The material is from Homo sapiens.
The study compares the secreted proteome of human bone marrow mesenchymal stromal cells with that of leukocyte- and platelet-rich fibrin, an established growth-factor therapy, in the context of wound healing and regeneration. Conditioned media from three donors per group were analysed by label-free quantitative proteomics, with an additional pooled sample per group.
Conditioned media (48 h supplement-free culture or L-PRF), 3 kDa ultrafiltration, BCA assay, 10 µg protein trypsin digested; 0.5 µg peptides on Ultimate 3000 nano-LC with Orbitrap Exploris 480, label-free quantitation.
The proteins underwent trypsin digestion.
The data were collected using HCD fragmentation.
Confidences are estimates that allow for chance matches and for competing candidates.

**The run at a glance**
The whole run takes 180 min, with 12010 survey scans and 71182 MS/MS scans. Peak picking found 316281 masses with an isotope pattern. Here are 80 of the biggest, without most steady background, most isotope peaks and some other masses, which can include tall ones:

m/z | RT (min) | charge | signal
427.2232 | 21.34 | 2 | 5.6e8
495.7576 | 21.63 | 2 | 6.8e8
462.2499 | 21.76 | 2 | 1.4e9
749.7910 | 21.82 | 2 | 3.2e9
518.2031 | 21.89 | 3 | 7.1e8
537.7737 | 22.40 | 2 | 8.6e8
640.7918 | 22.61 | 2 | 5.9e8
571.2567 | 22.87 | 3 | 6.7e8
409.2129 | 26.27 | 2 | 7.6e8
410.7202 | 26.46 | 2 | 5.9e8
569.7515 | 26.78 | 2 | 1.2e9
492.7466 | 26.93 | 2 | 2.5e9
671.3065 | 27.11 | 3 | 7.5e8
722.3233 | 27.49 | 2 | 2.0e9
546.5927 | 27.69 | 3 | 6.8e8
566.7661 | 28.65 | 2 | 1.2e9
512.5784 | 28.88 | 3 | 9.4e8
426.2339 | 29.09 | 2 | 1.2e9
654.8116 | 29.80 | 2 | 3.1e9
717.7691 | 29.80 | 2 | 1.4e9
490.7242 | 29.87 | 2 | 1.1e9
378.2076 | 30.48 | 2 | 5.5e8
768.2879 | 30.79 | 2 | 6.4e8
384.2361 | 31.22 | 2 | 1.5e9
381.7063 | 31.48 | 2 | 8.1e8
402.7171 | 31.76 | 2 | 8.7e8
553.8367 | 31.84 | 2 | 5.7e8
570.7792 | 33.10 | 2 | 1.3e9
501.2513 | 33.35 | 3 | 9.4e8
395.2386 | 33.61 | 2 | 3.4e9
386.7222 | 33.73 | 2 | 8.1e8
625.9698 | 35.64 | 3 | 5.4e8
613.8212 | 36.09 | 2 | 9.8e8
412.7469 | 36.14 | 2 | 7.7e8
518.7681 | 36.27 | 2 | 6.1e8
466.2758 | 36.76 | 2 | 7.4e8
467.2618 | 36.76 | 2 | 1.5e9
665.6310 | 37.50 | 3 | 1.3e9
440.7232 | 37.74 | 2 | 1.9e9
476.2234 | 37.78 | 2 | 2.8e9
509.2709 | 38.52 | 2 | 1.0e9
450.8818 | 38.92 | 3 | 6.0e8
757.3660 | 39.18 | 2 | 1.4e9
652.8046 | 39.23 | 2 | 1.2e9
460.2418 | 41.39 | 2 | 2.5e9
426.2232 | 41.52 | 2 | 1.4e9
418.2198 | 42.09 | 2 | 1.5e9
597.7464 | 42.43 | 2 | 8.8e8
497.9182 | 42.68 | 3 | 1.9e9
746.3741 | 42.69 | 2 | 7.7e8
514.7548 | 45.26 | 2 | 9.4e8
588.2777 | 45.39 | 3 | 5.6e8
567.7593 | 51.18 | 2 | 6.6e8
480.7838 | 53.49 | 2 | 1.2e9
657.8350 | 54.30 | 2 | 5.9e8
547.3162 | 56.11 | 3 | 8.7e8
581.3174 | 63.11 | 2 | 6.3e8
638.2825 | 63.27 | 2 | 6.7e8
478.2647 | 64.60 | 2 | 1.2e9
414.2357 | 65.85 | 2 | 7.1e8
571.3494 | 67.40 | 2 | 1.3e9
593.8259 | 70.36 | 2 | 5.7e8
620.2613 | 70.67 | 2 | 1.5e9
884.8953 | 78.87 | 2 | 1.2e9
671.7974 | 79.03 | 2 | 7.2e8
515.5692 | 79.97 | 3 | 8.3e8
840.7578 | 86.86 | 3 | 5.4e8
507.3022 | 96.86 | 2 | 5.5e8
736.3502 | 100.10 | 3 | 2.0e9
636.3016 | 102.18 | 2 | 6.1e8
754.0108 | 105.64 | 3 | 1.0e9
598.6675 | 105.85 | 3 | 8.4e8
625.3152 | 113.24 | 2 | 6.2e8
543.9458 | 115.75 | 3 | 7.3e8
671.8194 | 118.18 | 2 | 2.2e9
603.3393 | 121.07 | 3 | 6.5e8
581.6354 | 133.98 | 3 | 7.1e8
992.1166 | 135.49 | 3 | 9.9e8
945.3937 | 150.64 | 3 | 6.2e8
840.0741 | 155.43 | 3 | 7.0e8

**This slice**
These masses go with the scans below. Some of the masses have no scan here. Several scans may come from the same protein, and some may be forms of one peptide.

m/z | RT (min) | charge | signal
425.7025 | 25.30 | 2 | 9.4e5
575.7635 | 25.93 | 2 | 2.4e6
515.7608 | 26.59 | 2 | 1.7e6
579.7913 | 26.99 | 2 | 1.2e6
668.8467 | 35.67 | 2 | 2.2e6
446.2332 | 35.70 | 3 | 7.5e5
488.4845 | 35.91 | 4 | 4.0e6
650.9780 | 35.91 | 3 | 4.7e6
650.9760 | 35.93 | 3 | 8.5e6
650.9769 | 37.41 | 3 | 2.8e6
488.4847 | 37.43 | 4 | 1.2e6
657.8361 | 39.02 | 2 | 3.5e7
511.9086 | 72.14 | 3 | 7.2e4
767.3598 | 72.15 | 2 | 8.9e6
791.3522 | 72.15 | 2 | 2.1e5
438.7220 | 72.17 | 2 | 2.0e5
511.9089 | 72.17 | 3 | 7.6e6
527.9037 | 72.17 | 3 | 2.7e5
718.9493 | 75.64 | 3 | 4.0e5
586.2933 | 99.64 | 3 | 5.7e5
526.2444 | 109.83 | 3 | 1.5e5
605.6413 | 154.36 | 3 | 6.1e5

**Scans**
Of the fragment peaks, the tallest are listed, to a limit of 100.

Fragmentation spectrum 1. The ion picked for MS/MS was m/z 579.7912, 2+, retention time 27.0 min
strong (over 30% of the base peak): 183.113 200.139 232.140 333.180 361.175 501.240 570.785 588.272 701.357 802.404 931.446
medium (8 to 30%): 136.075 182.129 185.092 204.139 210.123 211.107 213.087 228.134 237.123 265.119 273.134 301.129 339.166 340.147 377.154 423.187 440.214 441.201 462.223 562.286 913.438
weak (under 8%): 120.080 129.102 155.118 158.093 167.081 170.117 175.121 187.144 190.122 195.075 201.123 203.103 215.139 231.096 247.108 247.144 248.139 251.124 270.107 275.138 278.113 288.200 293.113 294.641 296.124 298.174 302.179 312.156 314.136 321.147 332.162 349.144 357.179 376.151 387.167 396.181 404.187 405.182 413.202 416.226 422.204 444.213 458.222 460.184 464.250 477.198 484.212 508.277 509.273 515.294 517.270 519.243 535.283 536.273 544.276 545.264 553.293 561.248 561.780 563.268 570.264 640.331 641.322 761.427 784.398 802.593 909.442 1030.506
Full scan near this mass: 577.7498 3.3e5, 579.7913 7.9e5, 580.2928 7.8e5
Peptide call: QVETISPGDGR
Confidence: 0.99
Ion assignments: y1-NH3 (158.093), SP-H2O internal (167.081), y1 (175.121), IS-H2O internal (183.113), SP internal (185.092), TI-CO internal (187.144), a2 (200.139), IS internal (201.123), ET-CO internal (203.103), b2-H2O (210.123), b2-NH3 (211.107), ET-H2O internal (213.087), TI internal (215.139), b2 (228.134), ET internal (231.096), y2 (232.140), y5²⁺ (251.124), PGD internal (270.107), y6²⁺ (294.641), ISP internal (298.174), b3-H2O (339.166), b3-NH3 (340.147), b3 (357.179), y4-NH3 (387.167), y4 (404.187), b4-H2O (440.214), b4-NH3 (441.201), b4 (458.222), y5-NH3 (484.212), y5 (501.240), b5-H2O (553.293), y6-H2O (570.264), parent-H2O²⁺ (570.785), y6 (588.272), b6-H2O (640.331), y7 (701.357), y8-H2O (784.398), y8 (802.404), b9-H2O (909.442), y9-H2O (913.438), y9 (931.446), y10 (1030.506)

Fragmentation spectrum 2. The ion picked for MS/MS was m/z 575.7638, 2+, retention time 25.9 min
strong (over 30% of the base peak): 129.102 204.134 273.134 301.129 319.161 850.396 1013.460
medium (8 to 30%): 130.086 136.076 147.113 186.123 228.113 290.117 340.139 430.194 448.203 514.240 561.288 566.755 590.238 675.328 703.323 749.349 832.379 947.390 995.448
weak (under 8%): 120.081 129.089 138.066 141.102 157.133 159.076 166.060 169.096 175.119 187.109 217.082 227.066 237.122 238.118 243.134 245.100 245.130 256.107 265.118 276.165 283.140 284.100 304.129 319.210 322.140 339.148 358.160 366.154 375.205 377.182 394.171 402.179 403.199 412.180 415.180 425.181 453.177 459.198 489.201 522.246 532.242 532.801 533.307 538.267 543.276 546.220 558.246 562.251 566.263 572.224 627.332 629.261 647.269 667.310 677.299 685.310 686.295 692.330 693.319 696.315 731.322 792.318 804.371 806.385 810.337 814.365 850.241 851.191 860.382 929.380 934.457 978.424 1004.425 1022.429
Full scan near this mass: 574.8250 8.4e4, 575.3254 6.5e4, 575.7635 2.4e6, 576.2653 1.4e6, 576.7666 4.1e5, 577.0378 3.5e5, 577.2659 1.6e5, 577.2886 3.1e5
Peptide call: HYTGMLEDGK
Confidence: 0.99
Ion assignments: y1-H2O (129.102), y1-NH3 (130.086), imm(Y) (136.076), y1 (147.113), TG internal (159.076), y2-H2O (186.123), y2-NH3 (187.109), y2 (204.134), YT-CO internal (237.122), LE internal (243.134), ML internal (245.130), YT internal (265.118), a2 (273.134), TGM internal (290.117), b2 (301.129), YTG-H2O internal (304.129), y3 (319.161), YTG internal (322.140), LED internal (358.160), b3 (402.179), TGML internal (403.199), LEDG internal (415.180), y4-H2O (430.194), y4 (448.203), YTGM internal (453.177), b4 (459.198), MLED internal (489.201), y5-H2O (543.276), y5 (561.288), parent-H2O²⁺ (566.755), b5-H2O (572.224), b5 (590.238), a6 (675.328), b6-H2O (685.310), y6 (692.330), b6 (703.323), y7 (749.349), y8 (850.396), b8-H2O (929.380), b8 (947.390), y9-H2O (995.448), y9 (1013.460)

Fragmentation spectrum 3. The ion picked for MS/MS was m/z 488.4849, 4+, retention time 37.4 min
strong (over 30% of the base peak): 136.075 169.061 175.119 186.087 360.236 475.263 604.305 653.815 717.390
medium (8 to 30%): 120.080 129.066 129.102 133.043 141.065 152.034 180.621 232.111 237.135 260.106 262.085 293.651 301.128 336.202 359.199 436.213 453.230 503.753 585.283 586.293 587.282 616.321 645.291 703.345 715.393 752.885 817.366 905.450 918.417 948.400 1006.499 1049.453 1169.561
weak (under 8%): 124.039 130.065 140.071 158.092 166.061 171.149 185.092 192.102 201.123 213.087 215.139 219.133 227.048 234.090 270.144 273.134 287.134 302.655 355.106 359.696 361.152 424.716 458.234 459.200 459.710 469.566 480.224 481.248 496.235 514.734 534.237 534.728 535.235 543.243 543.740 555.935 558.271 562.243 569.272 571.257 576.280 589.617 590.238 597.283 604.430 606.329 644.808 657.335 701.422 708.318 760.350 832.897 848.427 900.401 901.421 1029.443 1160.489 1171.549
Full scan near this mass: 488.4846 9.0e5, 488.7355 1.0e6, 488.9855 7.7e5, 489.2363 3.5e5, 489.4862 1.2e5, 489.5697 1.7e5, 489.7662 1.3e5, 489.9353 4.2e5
Peptide call: GQTC[Carbamidomethyl]VVHYTGMLEDGK[Formyl]K
Confidence: 0.50
Other possibilities: GQTC[Carbamidomethyl]VVHYTGMLEDGKK[Formyl] (confidence 0.15)
Ion assignments for the first candidate: y1-H2O (129.102), imm(C(cam)) (133.043), imm(Y) (136.075), a2 (158.092), b2-NH3 (169.061), b2 (186.087), b3 (287.134), y5-H2O²⁺ (293.651), y5²⁺ (302.655), y6²⁺ (359.199), y7²⁺ (424.716), y11³⁺ (436.213), y8²⁺ (453.230), y4-NH3 (458.234), HYTG internal (459.200), y4 (475.263), C[Carbamidomethyl]VVH internal (496.235), y9²⁺ (503.753), b9-H2O²⁺ (514.734), b10-H2O²⁺ (543.243), b10-NH3²⁺ (543.740), y10-H2O²⁺ (576.280), y10²⁺ (585.283), y5-H2O (586.293), y5-NH3 (587.282), y5 (604.305), y11-H2O²⁺ (644.808), y11-NH3²⁺ (645.291), y11²⁺ (653.815), y12²⁺ (703.345), y6 (717.390), y13²⁺ (752.885), y14²⁺ (832.897), y7 (848.427), y8 (905.450), y9 (1006.499), b9-NH3 (1029.443), y10 (1169.561)

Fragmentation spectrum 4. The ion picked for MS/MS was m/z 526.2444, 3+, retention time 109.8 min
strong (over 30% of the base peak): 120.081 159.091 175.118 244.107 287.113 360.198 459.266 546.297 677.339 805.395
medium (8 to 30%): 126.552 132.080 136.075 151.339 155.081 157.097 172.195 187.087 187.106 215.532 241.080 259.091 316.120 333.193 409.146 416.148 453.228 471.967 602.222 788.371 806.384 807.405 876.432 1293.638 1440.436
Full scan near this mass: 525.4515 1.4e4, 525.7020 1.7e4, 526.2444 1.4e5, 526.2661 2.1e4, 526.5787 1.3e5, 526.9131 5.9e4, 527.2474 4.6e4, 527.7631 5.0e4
Peptide call: [Carbamyl]-GWEEGVAQMSVGQR
Confidence: 0.80
Ion assignments: GV internal (157.097), imm(W) (159.091), y1 (175.118), SV internal (187.106), EE-H2O internal (241.080), EE internal (259.091), b2 (287.113), y3 (360.198), y4 (459.266), y5 (546.297), b5 (602.222), y6 (677.339), y7-NH3 (788.371), y7 (805.395), y8 (876.432)

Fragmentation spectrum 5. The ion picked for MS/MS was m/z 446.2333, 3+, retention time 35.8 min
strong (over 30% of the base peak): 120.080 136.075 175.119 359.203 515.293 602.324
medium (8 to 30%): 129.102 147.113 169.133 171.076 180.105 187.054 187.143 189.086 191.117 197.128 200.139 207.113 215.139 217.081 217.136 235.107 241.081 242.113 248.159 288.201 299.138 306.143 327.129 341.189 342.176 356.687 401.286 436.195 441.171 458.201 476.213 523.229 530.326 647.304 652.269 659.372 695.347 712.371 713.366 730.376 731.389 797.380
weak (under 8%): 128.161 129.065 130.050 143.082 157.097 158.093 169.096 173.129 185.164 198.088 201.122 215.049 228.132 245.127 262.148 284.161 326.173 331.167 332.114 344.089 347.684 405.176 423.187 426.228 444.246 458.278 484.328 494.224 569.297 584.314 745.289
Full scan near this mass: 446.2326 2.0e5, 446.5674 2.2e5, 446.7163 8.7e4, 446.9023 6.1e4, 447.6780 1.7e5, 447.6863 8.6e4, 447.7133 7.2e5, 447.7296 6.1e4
Peptide call: YAASTLQSGVPSR
Confidence: 0.99
Ion assignments: GV-CO internal (129.102), imm(Y) (136.075), AA internal (143.082), GV internal (157.097), y1-NH3 (158.093), VP-CO internal (169.133), ST-H2O internal (171.076), y1 (175.119), y3²⁺ (180.105), TL-CO internal (187.143), ST internal (189.086), VP internal (197.128), a2 (207.113), TL internal (215.139), b2 (235.107), y2-NH3 (245.127), y2 (262.148), VPS internal (284.161), b3 (306.143), y3-H2O (341.189), y3-NH3 (342.176), y7-H2O²⁺ (356.687), y3 (359.203), b5-H2O (476.213), b5 (494.224), y5 (515.293), y6-H2O (584.314), y6 (602.324), y7-H2O (712.371)

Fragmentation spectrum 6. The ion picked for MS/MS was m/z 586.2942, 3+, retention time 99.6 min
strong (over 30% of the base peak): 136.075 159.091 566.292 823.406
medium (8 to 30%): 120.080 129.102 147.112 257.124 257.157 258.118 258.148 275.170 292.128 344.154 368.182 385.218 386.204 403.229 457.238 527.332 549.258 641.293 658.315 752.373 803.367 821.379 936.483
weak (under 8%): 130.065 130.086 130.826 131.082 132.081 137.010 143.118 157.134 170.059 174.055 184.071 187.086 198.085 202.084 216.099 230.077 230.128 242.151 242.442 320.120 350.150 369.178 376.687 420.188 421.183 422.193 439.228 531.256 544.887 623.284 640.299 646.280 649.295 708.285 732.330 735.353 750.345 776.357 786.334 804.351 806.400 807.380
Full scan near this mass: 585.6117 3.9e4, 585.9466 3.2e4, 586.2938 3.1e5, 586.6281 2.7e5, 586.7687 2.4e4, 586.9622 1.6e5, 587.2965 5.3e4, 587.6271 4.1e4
Peptide call: ASQGISNYLAWYQQK
Confidence: 0.99
Ion assignments: y1-H2O (129.102), y1-NH3 (130.086), a2 (131.082), imm(Y) (136.075), y1 (147.112), imm(W) (159.091), SQ-H2O internal (198.085), SQ internal (216.099), QQ internal (257.124), y2-H2O (257.157), y2-NH3 (258.148), y2 (275.170), YQ internal (292.128), b4 (344.154), WY internal (350.150), y5-NH3²⁺ (368.182), y5²⁺ (376.687), y3-H2O (385.218), y3-NH3 (386.204), y3 (403.229), YQQ internal (420.188), AWY internal (421.183), b5-H2O (439.228), b5 (457.238), y4-NH3 (549.258), y4 (566.292), b7-H2O (640.299), b7-NH3 (641.293), b7 (658.315), y5-NH3 (735.353), y5 (752.373), b8-H2O (803.367), b8-NH3 (804.351), b8 (821.379), y6 (823.406), y7 (936.483)

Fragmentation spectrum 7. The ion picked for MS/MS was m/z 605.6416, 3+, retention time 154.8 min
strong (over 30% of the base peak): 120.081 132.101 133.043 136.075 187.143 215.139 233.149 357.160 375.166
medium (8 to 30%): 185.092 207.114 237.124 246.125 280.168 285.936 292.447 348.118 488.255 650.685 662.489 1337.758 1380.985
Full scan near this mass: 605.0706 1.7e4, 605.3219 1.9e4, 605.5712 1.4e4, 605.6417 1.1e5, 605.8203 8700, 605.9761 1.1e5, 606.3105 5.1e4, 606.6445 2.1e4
Peptide call: unassigned

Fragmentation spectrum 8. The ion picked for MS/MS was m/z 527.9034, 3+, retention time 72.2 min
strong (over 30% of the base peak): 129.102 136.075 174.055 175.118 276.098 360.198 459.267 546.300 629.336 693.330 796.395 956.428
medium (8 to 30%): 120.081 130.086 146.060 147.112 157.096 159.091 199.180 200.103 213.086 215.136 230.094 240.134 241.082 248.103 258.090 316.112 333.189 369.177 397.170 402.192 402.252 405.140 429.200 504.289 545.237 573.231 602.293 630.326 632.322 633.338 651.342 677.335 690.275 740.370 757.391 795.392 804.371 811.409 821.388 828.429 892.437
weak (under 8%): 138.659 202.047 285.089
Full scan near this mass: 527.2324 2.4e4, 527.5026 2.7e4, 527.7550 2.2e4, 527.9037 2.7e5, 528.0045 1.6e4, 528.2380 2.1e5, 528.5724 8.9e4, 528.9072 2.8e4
Peptide call: GW[Dioxidation]EEGVAQM[Oxidation]SVGQR
Confidence: 0.90
Ion assignments: imm(W) (159.091), y1 (175.118), a2 (248.103), b2-H2O (258.090), b2 (276.098), EEG internal (316.112), y3 (360.198), y7-H2O²⁺ (402.192), b3 (405.140), y4 (459.267), y5 (546.300), y6-CH4SO (629.336), b6 (690.275), y6 (693.330), y7-CH4SO (757.391), y7-NH3 (804.371), y7 (821.388), y8-CH4SO (828.429), y8 (892.437)

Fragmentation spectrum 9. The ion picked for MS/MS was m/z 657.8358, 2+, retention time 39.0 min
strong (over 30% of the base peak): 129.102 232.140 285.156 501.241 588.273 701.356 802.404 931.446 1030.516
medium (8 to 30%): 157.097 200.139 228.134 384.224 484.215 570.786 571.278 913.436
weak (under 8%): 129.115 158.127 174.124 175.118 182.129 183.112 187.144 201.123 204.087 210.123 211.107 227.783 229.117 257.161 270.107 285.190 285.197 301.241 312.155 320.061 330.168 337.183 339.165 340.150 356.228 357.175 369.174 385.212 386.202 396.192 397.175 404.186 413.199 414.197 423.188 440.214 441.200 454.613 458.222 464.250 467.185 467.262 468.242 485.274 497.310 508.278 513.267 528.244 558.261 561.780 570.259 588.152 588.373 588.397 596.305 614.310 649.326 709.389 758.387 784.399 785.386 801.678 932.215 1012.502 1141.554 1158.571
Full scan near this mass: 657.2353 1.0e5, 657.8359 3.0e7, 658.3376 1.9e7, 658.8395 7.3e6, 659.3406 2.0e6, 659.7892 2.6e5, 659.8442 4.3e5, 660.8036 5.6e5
Relative to scan 1, this peptide measures about 156.09 Da heavier. The peaks in common include scan 1's y2, y4, y5, y6, y7, y8, y9 and y10. Shifted by that mass: scan 1's b2 to 384.224 (b4 here), b3 to 513.267 (b5 here), b4 to 614.310 (b6 here).
Peptide call: GVQVETISPGDGR
Confidence: 0.99
Ion assignments: a2 (129.102), imm(R) (129.115), b2 (157.097), y1 (175.118), IS-H2O internal (183.112), VQ-CO internal (200.139), IS internal (201.123), VE-H2O internal (211.107), VQ internal (228.134), VE internal (229.117), y2 (232.140), a3 (257.161), PGD internal (270.107), b3 (285.156), VET-H2O internal (312.155), VET internal (330.168), QVE-H2O internal (339.165), a4 (356.228), QVE internal (357.175), b4 (384.224), y4 (404.186), QVET internal (458.222), y5-NH3 (484.215), a5 (485.274), y5 (501.241), b5 (513.267), y6-H2O (570.259), y11-H2O²⁺ (570.786), y11-NH3²⁺ (571.278), y6 (588.273), b6-H2O (596.305), b6 (614.310), parent-NH3²⁺ (649.326), y7 (701.356), b7-H2O (709.389), y8-H2O (784.399), y8 (802.404), y9-H2O (913.436), y9 (931.446), y10-H2O (1012.502), y10 (1030.516), y11-NH3 (1141.554), y11 (1158.571)

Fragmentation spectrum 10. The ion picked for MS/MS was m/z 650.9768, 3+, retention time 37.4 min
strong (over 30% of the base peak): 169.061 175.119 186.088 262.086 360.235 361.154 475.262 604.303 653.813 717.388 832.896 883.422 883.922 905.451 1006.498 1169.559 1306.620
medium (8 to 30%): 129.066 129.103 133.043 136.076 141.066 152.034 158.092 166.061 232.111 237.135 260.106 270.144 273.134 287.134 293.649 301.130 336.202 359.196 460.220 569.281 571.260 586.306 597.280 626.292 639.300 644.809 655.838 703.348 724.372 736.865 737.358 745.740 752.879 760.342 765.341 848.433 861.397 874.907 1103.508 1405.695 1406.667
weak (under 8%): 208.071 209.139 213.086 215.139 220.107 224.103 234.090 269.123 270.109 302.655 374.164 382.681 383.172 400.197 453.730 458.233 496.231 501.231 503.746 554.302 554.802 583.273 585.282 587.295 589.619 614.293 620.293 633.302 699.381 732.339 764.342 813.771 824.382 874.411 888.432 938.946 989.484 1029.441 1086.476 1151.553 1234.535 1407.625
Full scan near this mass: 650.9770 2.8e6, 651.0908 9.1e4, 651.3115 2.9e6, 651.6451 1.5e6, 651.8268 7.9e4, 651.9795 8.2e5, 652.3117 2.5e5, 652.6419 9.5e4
Peptide call: GQTC[Carbamidomethyl]VVHYTGMLEDGK[Formyl]K
Confidence: 0.80
Ion assignments: y1-H2O (129.103), imm(C(cam)) (133.043), imm(Y) (136.076), a2 (158.092), b2-NH3 (169.061), b2 (186.088), VH-CO internal (209.139), VH internal (237.135), TC[Carbamidomethyl] internal (262.086), b3-H2O (269.123), b3-NH3 (270.109), b3 (287.134), y5-H2O²⁺ (293.649), HY internal (301.130), y5²⁺ (302.655), y6²⁺ (359.196), TC[Carbamidomethyl]V internal (361.154), b7-H2O²⁺ (382.681), b7-NH3²⁺ (383.172), y4-NH3 (458.233), y4 (475.262), y9²⁺ (503.746), y10²⁺ (585.282), y5 (604.303), y11-H2O²⁺ (644.809), y11²⁺ (653.813), y6-H2O (699.381), y12²⁺ (703.348), y6 (717.388), y13²⁺ (752.879), b7-H2O (764.342), b7-NH3 (765.341), y14-NH3²⁺ (824.382), y14²⁺ (832.896), y7 (848.433), y15-H2O²⁺ (874.411), y15-NH3²⁺ (874.907), y15²⁺ (883.422), y15²⁺+i (883.922), y8-NH3 (888.432), y8 (905.451), y16-NH3²⁺ (938.946), y9-NH3 (989.484), y9 (1006.498), b9-NH3 (1029.441), b10-NH3 (1086.476), b10 (1103.508), y10-H2O (1151.553), y10 (1169.559), b11 (1234.535), y11 (1306.620), y12 (1405.695)

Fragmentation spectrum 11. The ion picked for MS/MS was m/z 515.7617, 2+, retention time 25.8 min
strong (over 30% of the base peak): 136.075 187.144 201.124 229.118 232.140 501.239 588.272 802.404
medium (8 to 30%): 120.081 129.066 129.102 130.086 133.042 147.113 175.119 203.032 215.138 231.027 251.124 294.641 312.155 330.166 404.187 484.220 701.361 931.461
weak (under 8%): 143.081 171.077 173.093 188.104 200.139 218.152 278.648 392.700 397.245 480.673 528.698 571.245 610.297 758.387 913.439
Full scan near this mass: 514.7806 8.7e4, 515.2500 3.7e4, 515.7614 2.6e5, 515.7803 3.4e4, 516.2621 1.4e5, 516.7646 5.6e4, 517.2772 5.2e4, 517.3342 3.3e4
Compared with scan 1, the neutral mass is about 128.06 Da lighter. The peaks in common include scan 1's y4, y5, y5²⁺, y6, y6²⁺, y7, y8 and y9. Shifted by that mass: that scan's b3 to 229.118 (b2 here), b4 to 330.166 (b3 here).
Peptide call: VETISPGDGR
Confidence: 0.99
Ion assignments: y1 (175.119), TI-CO internal (187.144), a2 (201.124), TI internal (215.138), b2 (229.118), y2 (232.140), y5²⁺ (251.124), y6²⁺ (294.641), b3-H2O (312.155), b3 (330.166), y8-H2O²⁺ (392.700), y4 (404.187), y5-NH3 (484.220), y5 (501.239), y6-NH3 (571.245), y6 (588.272), y7 (701.361), y8 (802.404), y9-H2O (913.439), y9 (931.461)

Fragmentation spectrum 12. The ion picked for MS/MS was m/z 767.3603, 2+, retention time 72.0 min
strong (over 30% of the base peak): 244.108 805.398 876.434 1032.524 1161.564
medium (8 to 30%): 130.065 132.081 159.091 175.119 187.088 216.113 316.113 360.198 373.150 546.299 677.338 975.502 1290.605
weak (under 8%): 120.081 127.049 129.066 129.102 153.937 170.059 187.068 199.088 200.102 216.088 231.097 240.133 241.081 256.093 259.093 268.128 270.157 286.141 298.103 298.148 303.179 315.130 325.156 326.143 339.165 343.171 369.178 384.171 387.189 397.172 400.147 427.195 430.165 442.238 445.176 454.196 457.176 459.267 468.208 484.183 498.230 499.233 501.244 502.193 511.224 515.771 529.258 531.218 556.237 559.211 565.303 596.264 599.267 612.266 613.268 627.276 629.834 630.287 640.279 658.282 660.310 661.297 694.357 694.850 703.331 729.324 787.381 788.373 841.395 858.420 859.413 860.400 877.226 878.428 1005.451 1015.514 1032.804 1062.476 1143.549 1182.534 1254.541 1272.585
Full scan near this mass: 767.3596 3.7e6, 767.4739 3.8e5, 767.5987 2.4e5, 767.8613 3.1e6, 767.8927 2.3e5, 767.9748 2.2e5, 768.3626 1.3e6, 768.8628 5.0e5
Relative to scan 8, the neutral mass is about 47.98 Da lighter. Shared peaks include scan 8's y1, y3, y4 and y5.
Peptide call: GWEEGVAQMSVGQR
Confidence: 0.99
Ion assignments: imm(W) (159.091), y1 (175.119), AQ internal (200.102), a2 (216.113), EE-CO internal (231.097), EE-H2O internal (241.081), b2 (244.108), EE internal (259.093), EGV-H2O internal (268.128), EGV internal (286.141), EEG-H2O internal (298.103), y2 (303.179), EEG internal (316.113), y3-NH3 (343.171), y3 (360.198), b3 (373.150), y4-NH3 (442.238), y4 (459.267), b4-H2O (484.183), b4 (502.193), a5 (531.218), y5 (546.299), b5 (559.211), a6 (630.287), b6 (658.282), y6-NH3 (660.310), y6 (677.338), b7 (729.324), y7-H2O (787.381), y7-NH3 (788.373), y7 (805.398), y8-H2O (858.420), y8-NH3 (859.413), y8 (876.434), y9 (975.502), y10 (1032.524), y11-H2O (1143.549), y11 (1161.564), y12 (1290.605)

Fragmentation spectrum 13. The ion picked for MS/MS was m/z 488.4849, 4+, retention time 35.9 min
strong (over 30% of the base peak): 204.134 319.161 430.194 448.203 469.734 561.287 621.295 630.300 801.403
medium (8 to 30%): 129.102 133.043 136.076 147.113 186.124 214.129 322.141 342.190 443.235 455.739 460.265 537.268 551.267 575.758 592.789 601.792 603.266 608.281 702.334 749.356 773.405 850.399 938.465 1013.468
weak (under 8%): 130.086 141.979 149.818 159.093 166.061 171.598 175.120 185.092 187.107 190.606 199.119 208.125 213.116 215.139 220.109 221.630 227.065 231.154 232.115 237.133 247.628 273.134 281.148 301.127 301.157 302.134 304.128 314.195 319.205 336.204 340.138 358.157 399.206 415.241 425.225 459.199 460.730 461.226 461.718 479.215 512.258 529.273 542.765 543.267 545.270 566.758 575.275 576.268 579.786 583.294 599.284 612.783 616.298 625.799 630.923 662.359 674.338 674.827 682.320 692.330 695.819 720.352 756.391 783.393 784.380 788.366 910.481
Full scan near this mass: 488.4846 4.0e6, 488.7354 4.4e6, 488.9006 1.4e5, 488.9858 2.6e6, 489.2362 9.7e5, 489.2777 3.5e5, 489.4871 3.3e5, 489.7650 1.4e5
Against scan 2, the neutral mass is about 800.40 Da heavier. Recurring here: scan 2's y2, y3, y4, y5, y6, y7, y8 and y9.
Peptide call: RGQTC[Carbamidomethyl]VVHYTGMLEDGK
Confidence: 0.99
Ion assignments: y1-H2O (129.102), y1-NH3 (130.086), imm(C(cam)) (133.043), imm(Y) (136.076), y1 (147.113), b3²⁺ (171.598), y2-H2O (186.124), y2-NH3 (187.107), y2 (204.134), b4-H2O²⁺ (213.116), b2 (214.129), VH internal (237.133), HY-CO internal (273.134), y5²⁺ (281.148), HY internal (301.127), b5²⁺ (302.134), YTG-H2O internal (304.128), a3 (314.195), y3 (319.161), YTG internal (322.141), VVH internal (336.204), b3 (342.190), a4 (415.241), b4-H2O (425.225), y4-H2O (430.194), b4 (443.235), y4 (448.203), HYTG internal (459.199), b8-H2O²⁺ (460.730), b8-NH3²⁺ (461.226), b8²⁺ (469.734), b9²⁺ (551.267), y5 (561.287), y10-H2O²⁺ (566.758), a5 (575.275), y10²⁺ (575.758), b10-H2O²⁺ (592.789), b10²⁺ (601.792), b5 (603.266), y11-H2O²⁺ (616.298), b11-H2O²⁺ (621.295), b11²⁺ (630.300), a6 (674.338), y12²⁺ (674.827), y6 (692.330), b12²⁺ (695.819), b6 (702.334), y7 (749.356), a7 (773.405), b7-H2O (783.393), b7-NH3 (784.380), b7 (801.403), y8 (850.399), b8 (938.465), y9 (1013.468)

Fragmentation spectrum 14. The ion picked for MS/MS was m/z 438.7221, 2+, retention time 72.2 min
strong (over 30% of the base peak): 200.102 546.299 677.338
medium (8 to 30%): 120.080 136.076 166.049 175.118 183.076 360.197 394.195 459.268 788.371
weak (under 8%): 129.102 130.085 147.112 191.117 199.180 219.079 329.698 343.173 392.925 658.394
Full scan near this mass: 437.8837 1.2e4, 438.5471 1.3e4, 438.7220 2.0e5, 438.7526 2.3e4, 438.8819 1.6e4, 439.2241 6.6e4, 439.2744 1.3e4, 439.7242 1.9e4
Against scan 12, this peptide measures about 657.28 Da lighter. The two peak together, so the shorter may have broken off the longer in the ion source. The peaks in common include that scan's y1, y3, y4, y5 and y6.
Peptide call: AQMSVGQR
Confidence: 0.99
Ion assignments: y1 (175.118), b2-NH3 (183.076), b2 (200.102), MS internal (219.079), y3-NH3 (343.173), y3 (360.197), y7-H2O²⁺ (394.195), y4 (459.268), y5 (546.299), y6 (677.338), y7-NH3 (788.371)

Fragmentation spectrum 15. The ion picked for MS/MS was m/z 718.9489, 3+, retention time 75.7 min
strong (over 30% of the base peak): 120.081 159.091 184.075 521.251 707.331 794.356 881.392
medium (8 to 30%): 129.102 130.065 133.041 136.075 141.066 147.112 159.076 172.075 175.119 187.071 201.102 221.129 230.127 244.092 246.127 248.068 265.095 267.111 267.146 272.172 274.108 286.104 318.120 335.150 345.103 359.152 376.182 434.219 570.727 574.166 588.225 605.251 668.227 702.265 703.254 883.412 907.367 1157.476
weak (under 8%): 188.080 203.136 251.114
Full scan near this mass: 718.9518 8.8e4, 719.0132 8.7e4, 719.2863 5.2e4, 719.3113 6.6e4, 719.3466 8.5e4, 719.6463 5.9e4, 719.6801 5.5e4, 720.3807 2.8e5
Peptide call: no peptide assigned

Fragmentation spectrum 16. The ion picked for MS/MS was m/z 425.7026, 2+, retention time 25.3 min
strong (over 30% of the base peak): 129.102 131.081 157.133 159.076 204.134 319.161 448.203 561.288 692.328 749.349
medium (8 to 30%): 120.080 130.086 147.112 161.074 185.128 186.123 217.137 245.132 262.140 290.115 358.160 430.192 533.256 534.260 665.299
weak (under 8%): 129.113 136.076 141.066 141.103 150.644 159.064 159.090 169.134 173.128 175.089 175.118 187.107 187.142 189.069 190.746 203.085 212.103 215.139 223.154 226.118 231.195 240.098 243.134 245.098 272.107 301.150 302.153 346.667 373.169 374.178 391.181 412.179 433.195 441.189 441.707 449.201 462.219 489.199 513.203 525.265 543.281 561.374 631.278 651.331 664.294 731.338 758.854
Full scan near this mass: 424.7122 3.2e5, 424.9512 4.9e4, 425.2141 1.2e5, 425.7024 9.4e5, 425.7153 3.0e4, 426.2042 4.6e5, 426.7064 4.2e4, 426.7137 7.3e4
Compared with scan 2, the neutral mass is about 300.12 Da lighter. Recurring here: that scan's y1, y2, y3, y4, y5, y6 and y7. Moved by the same mass: that scan's b4 to 159.076 (b2 here), b5 to 290.115 (b3 here).
Peptide call: TGMLEDGK
Confidence: 0.99
Ion assignments: y1-H2O (129.102), y1-NH3 (130.086), a2 (131.081), b2-H2O (141.066), y1 (147.112), b2 (159.076), GM-CO internal (161.074), y2-H2O (186.123), y2-NH3 (187.107), GM internal (189.069), y2 (204.134), LE-CO internal (215.139), ML-CO internal (217.137), LE internal (243.134), ML internal (245.132), b3-H2O (272.107), b3 (290.115), y3-H2O (301.150), GML internal (302.153), y3 (319.161), y6²⁺ (346.667), LED internal (358.160), y4-H2O (430.192), y4 (448.203), MLED internal (489.199), y5-H2O (543.281), y5 (561.288), y6 (692.328), y7-H2O (731.338), y7 (749.349)

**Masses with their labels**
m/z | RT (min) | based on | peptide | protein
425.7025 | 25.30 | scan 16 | TGMLEDGK | FKBP1A (or a close relative)
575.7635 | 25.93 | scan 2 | HYTGMLEDGK | FKBP1A (or a close relative)
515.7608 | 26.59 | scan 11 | VETISPGDGR | FKBP1A
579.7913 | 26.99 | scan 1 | QVETISPGDGR | FKBP1A
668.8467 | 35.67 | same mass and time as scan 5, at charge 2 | YAASTLQSGVPSR | IGKV1-27 (or a close relative)
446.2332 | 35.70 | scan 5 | YAASTLQSGVPSR | IGKV1-27 (or a close relative)
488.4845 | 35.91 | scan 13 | RGQTC[Carbamidomethyl]VVHYTGMLEDGK | FKBP1A
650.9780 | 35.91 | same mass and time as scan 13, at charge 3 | RGQTC[Carbamidomethyl]VVHYTGMLEDGK | FKBP1A
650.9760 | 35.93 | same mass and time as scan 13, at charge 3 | RGQTC[Carbamidomethyl]VVHYTGMLEDGK | FKBP1A
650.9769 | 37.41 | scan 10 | GQTC[Carbamidomethyl]VVHYTGMLEDGK[Formyl]K (uncertain) | FKBP1A, if the peptide is right
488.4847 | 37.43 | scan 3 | GQTC[Carbamidomethyl]VVHYTGMLEDGK[Formyl]K (only a guess) | FKBP1A, if the peptide is right
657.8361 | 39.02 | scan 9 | GVQVETISPGDGR | FKBP1A
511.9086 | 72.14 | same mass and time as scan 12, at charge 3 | GWEEGVAQMSVGQR | FKBP1A
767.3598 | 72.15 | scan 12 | GWEEGVAQMSVGQR | FKBP1A
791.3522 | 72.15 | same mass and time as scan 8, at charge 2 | GW[Dioxidation]EEGVAQM[Oxidation]SVGQR | FKBP1A
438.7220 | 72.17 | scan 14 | AQMSVGQR | FKBP1A
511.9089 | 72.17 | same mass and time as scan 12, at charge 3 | GWEEGVAQMSVGQR | FKBP1A
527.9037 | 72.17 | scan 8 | GW[Dioxidation]EEGVAQM[Oxidation]SVGQR | FKBP1A
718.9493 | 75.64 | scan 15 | unassigned | -
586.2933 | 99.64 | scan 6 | ASQGISNYLAWYQQK | IGKV1-27
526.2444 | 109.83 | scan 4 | [Carbamyl]-GWEEGVAQMSVGQR (uncertain) | FKBP1A, if the peptide is right
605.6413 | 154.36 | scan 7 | unassigned | -

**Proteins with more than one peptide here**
- Scans 1, 2, 8, 9, 11, 12, 13, 14 and 16: 8 peptides of Peptidyl-prolyl cis-trans isomerase FKBP1A (FKBP1A, P62942). These scans cover residues 2-14, 19-35 and 59-72 of its 108 residues. 2 of the peptides could also come from a close relative. Scans 3, 4 and 10 may belong here too.
- Scans 5 and 6: 2 peptides of Immunoglobulin kappa variable 1-27 (IGKV1-27, A0A075B6S5). These scans cover residues 47-61 and 71-83 of its 117 residues. 1 of the peptides could also come from a close relative.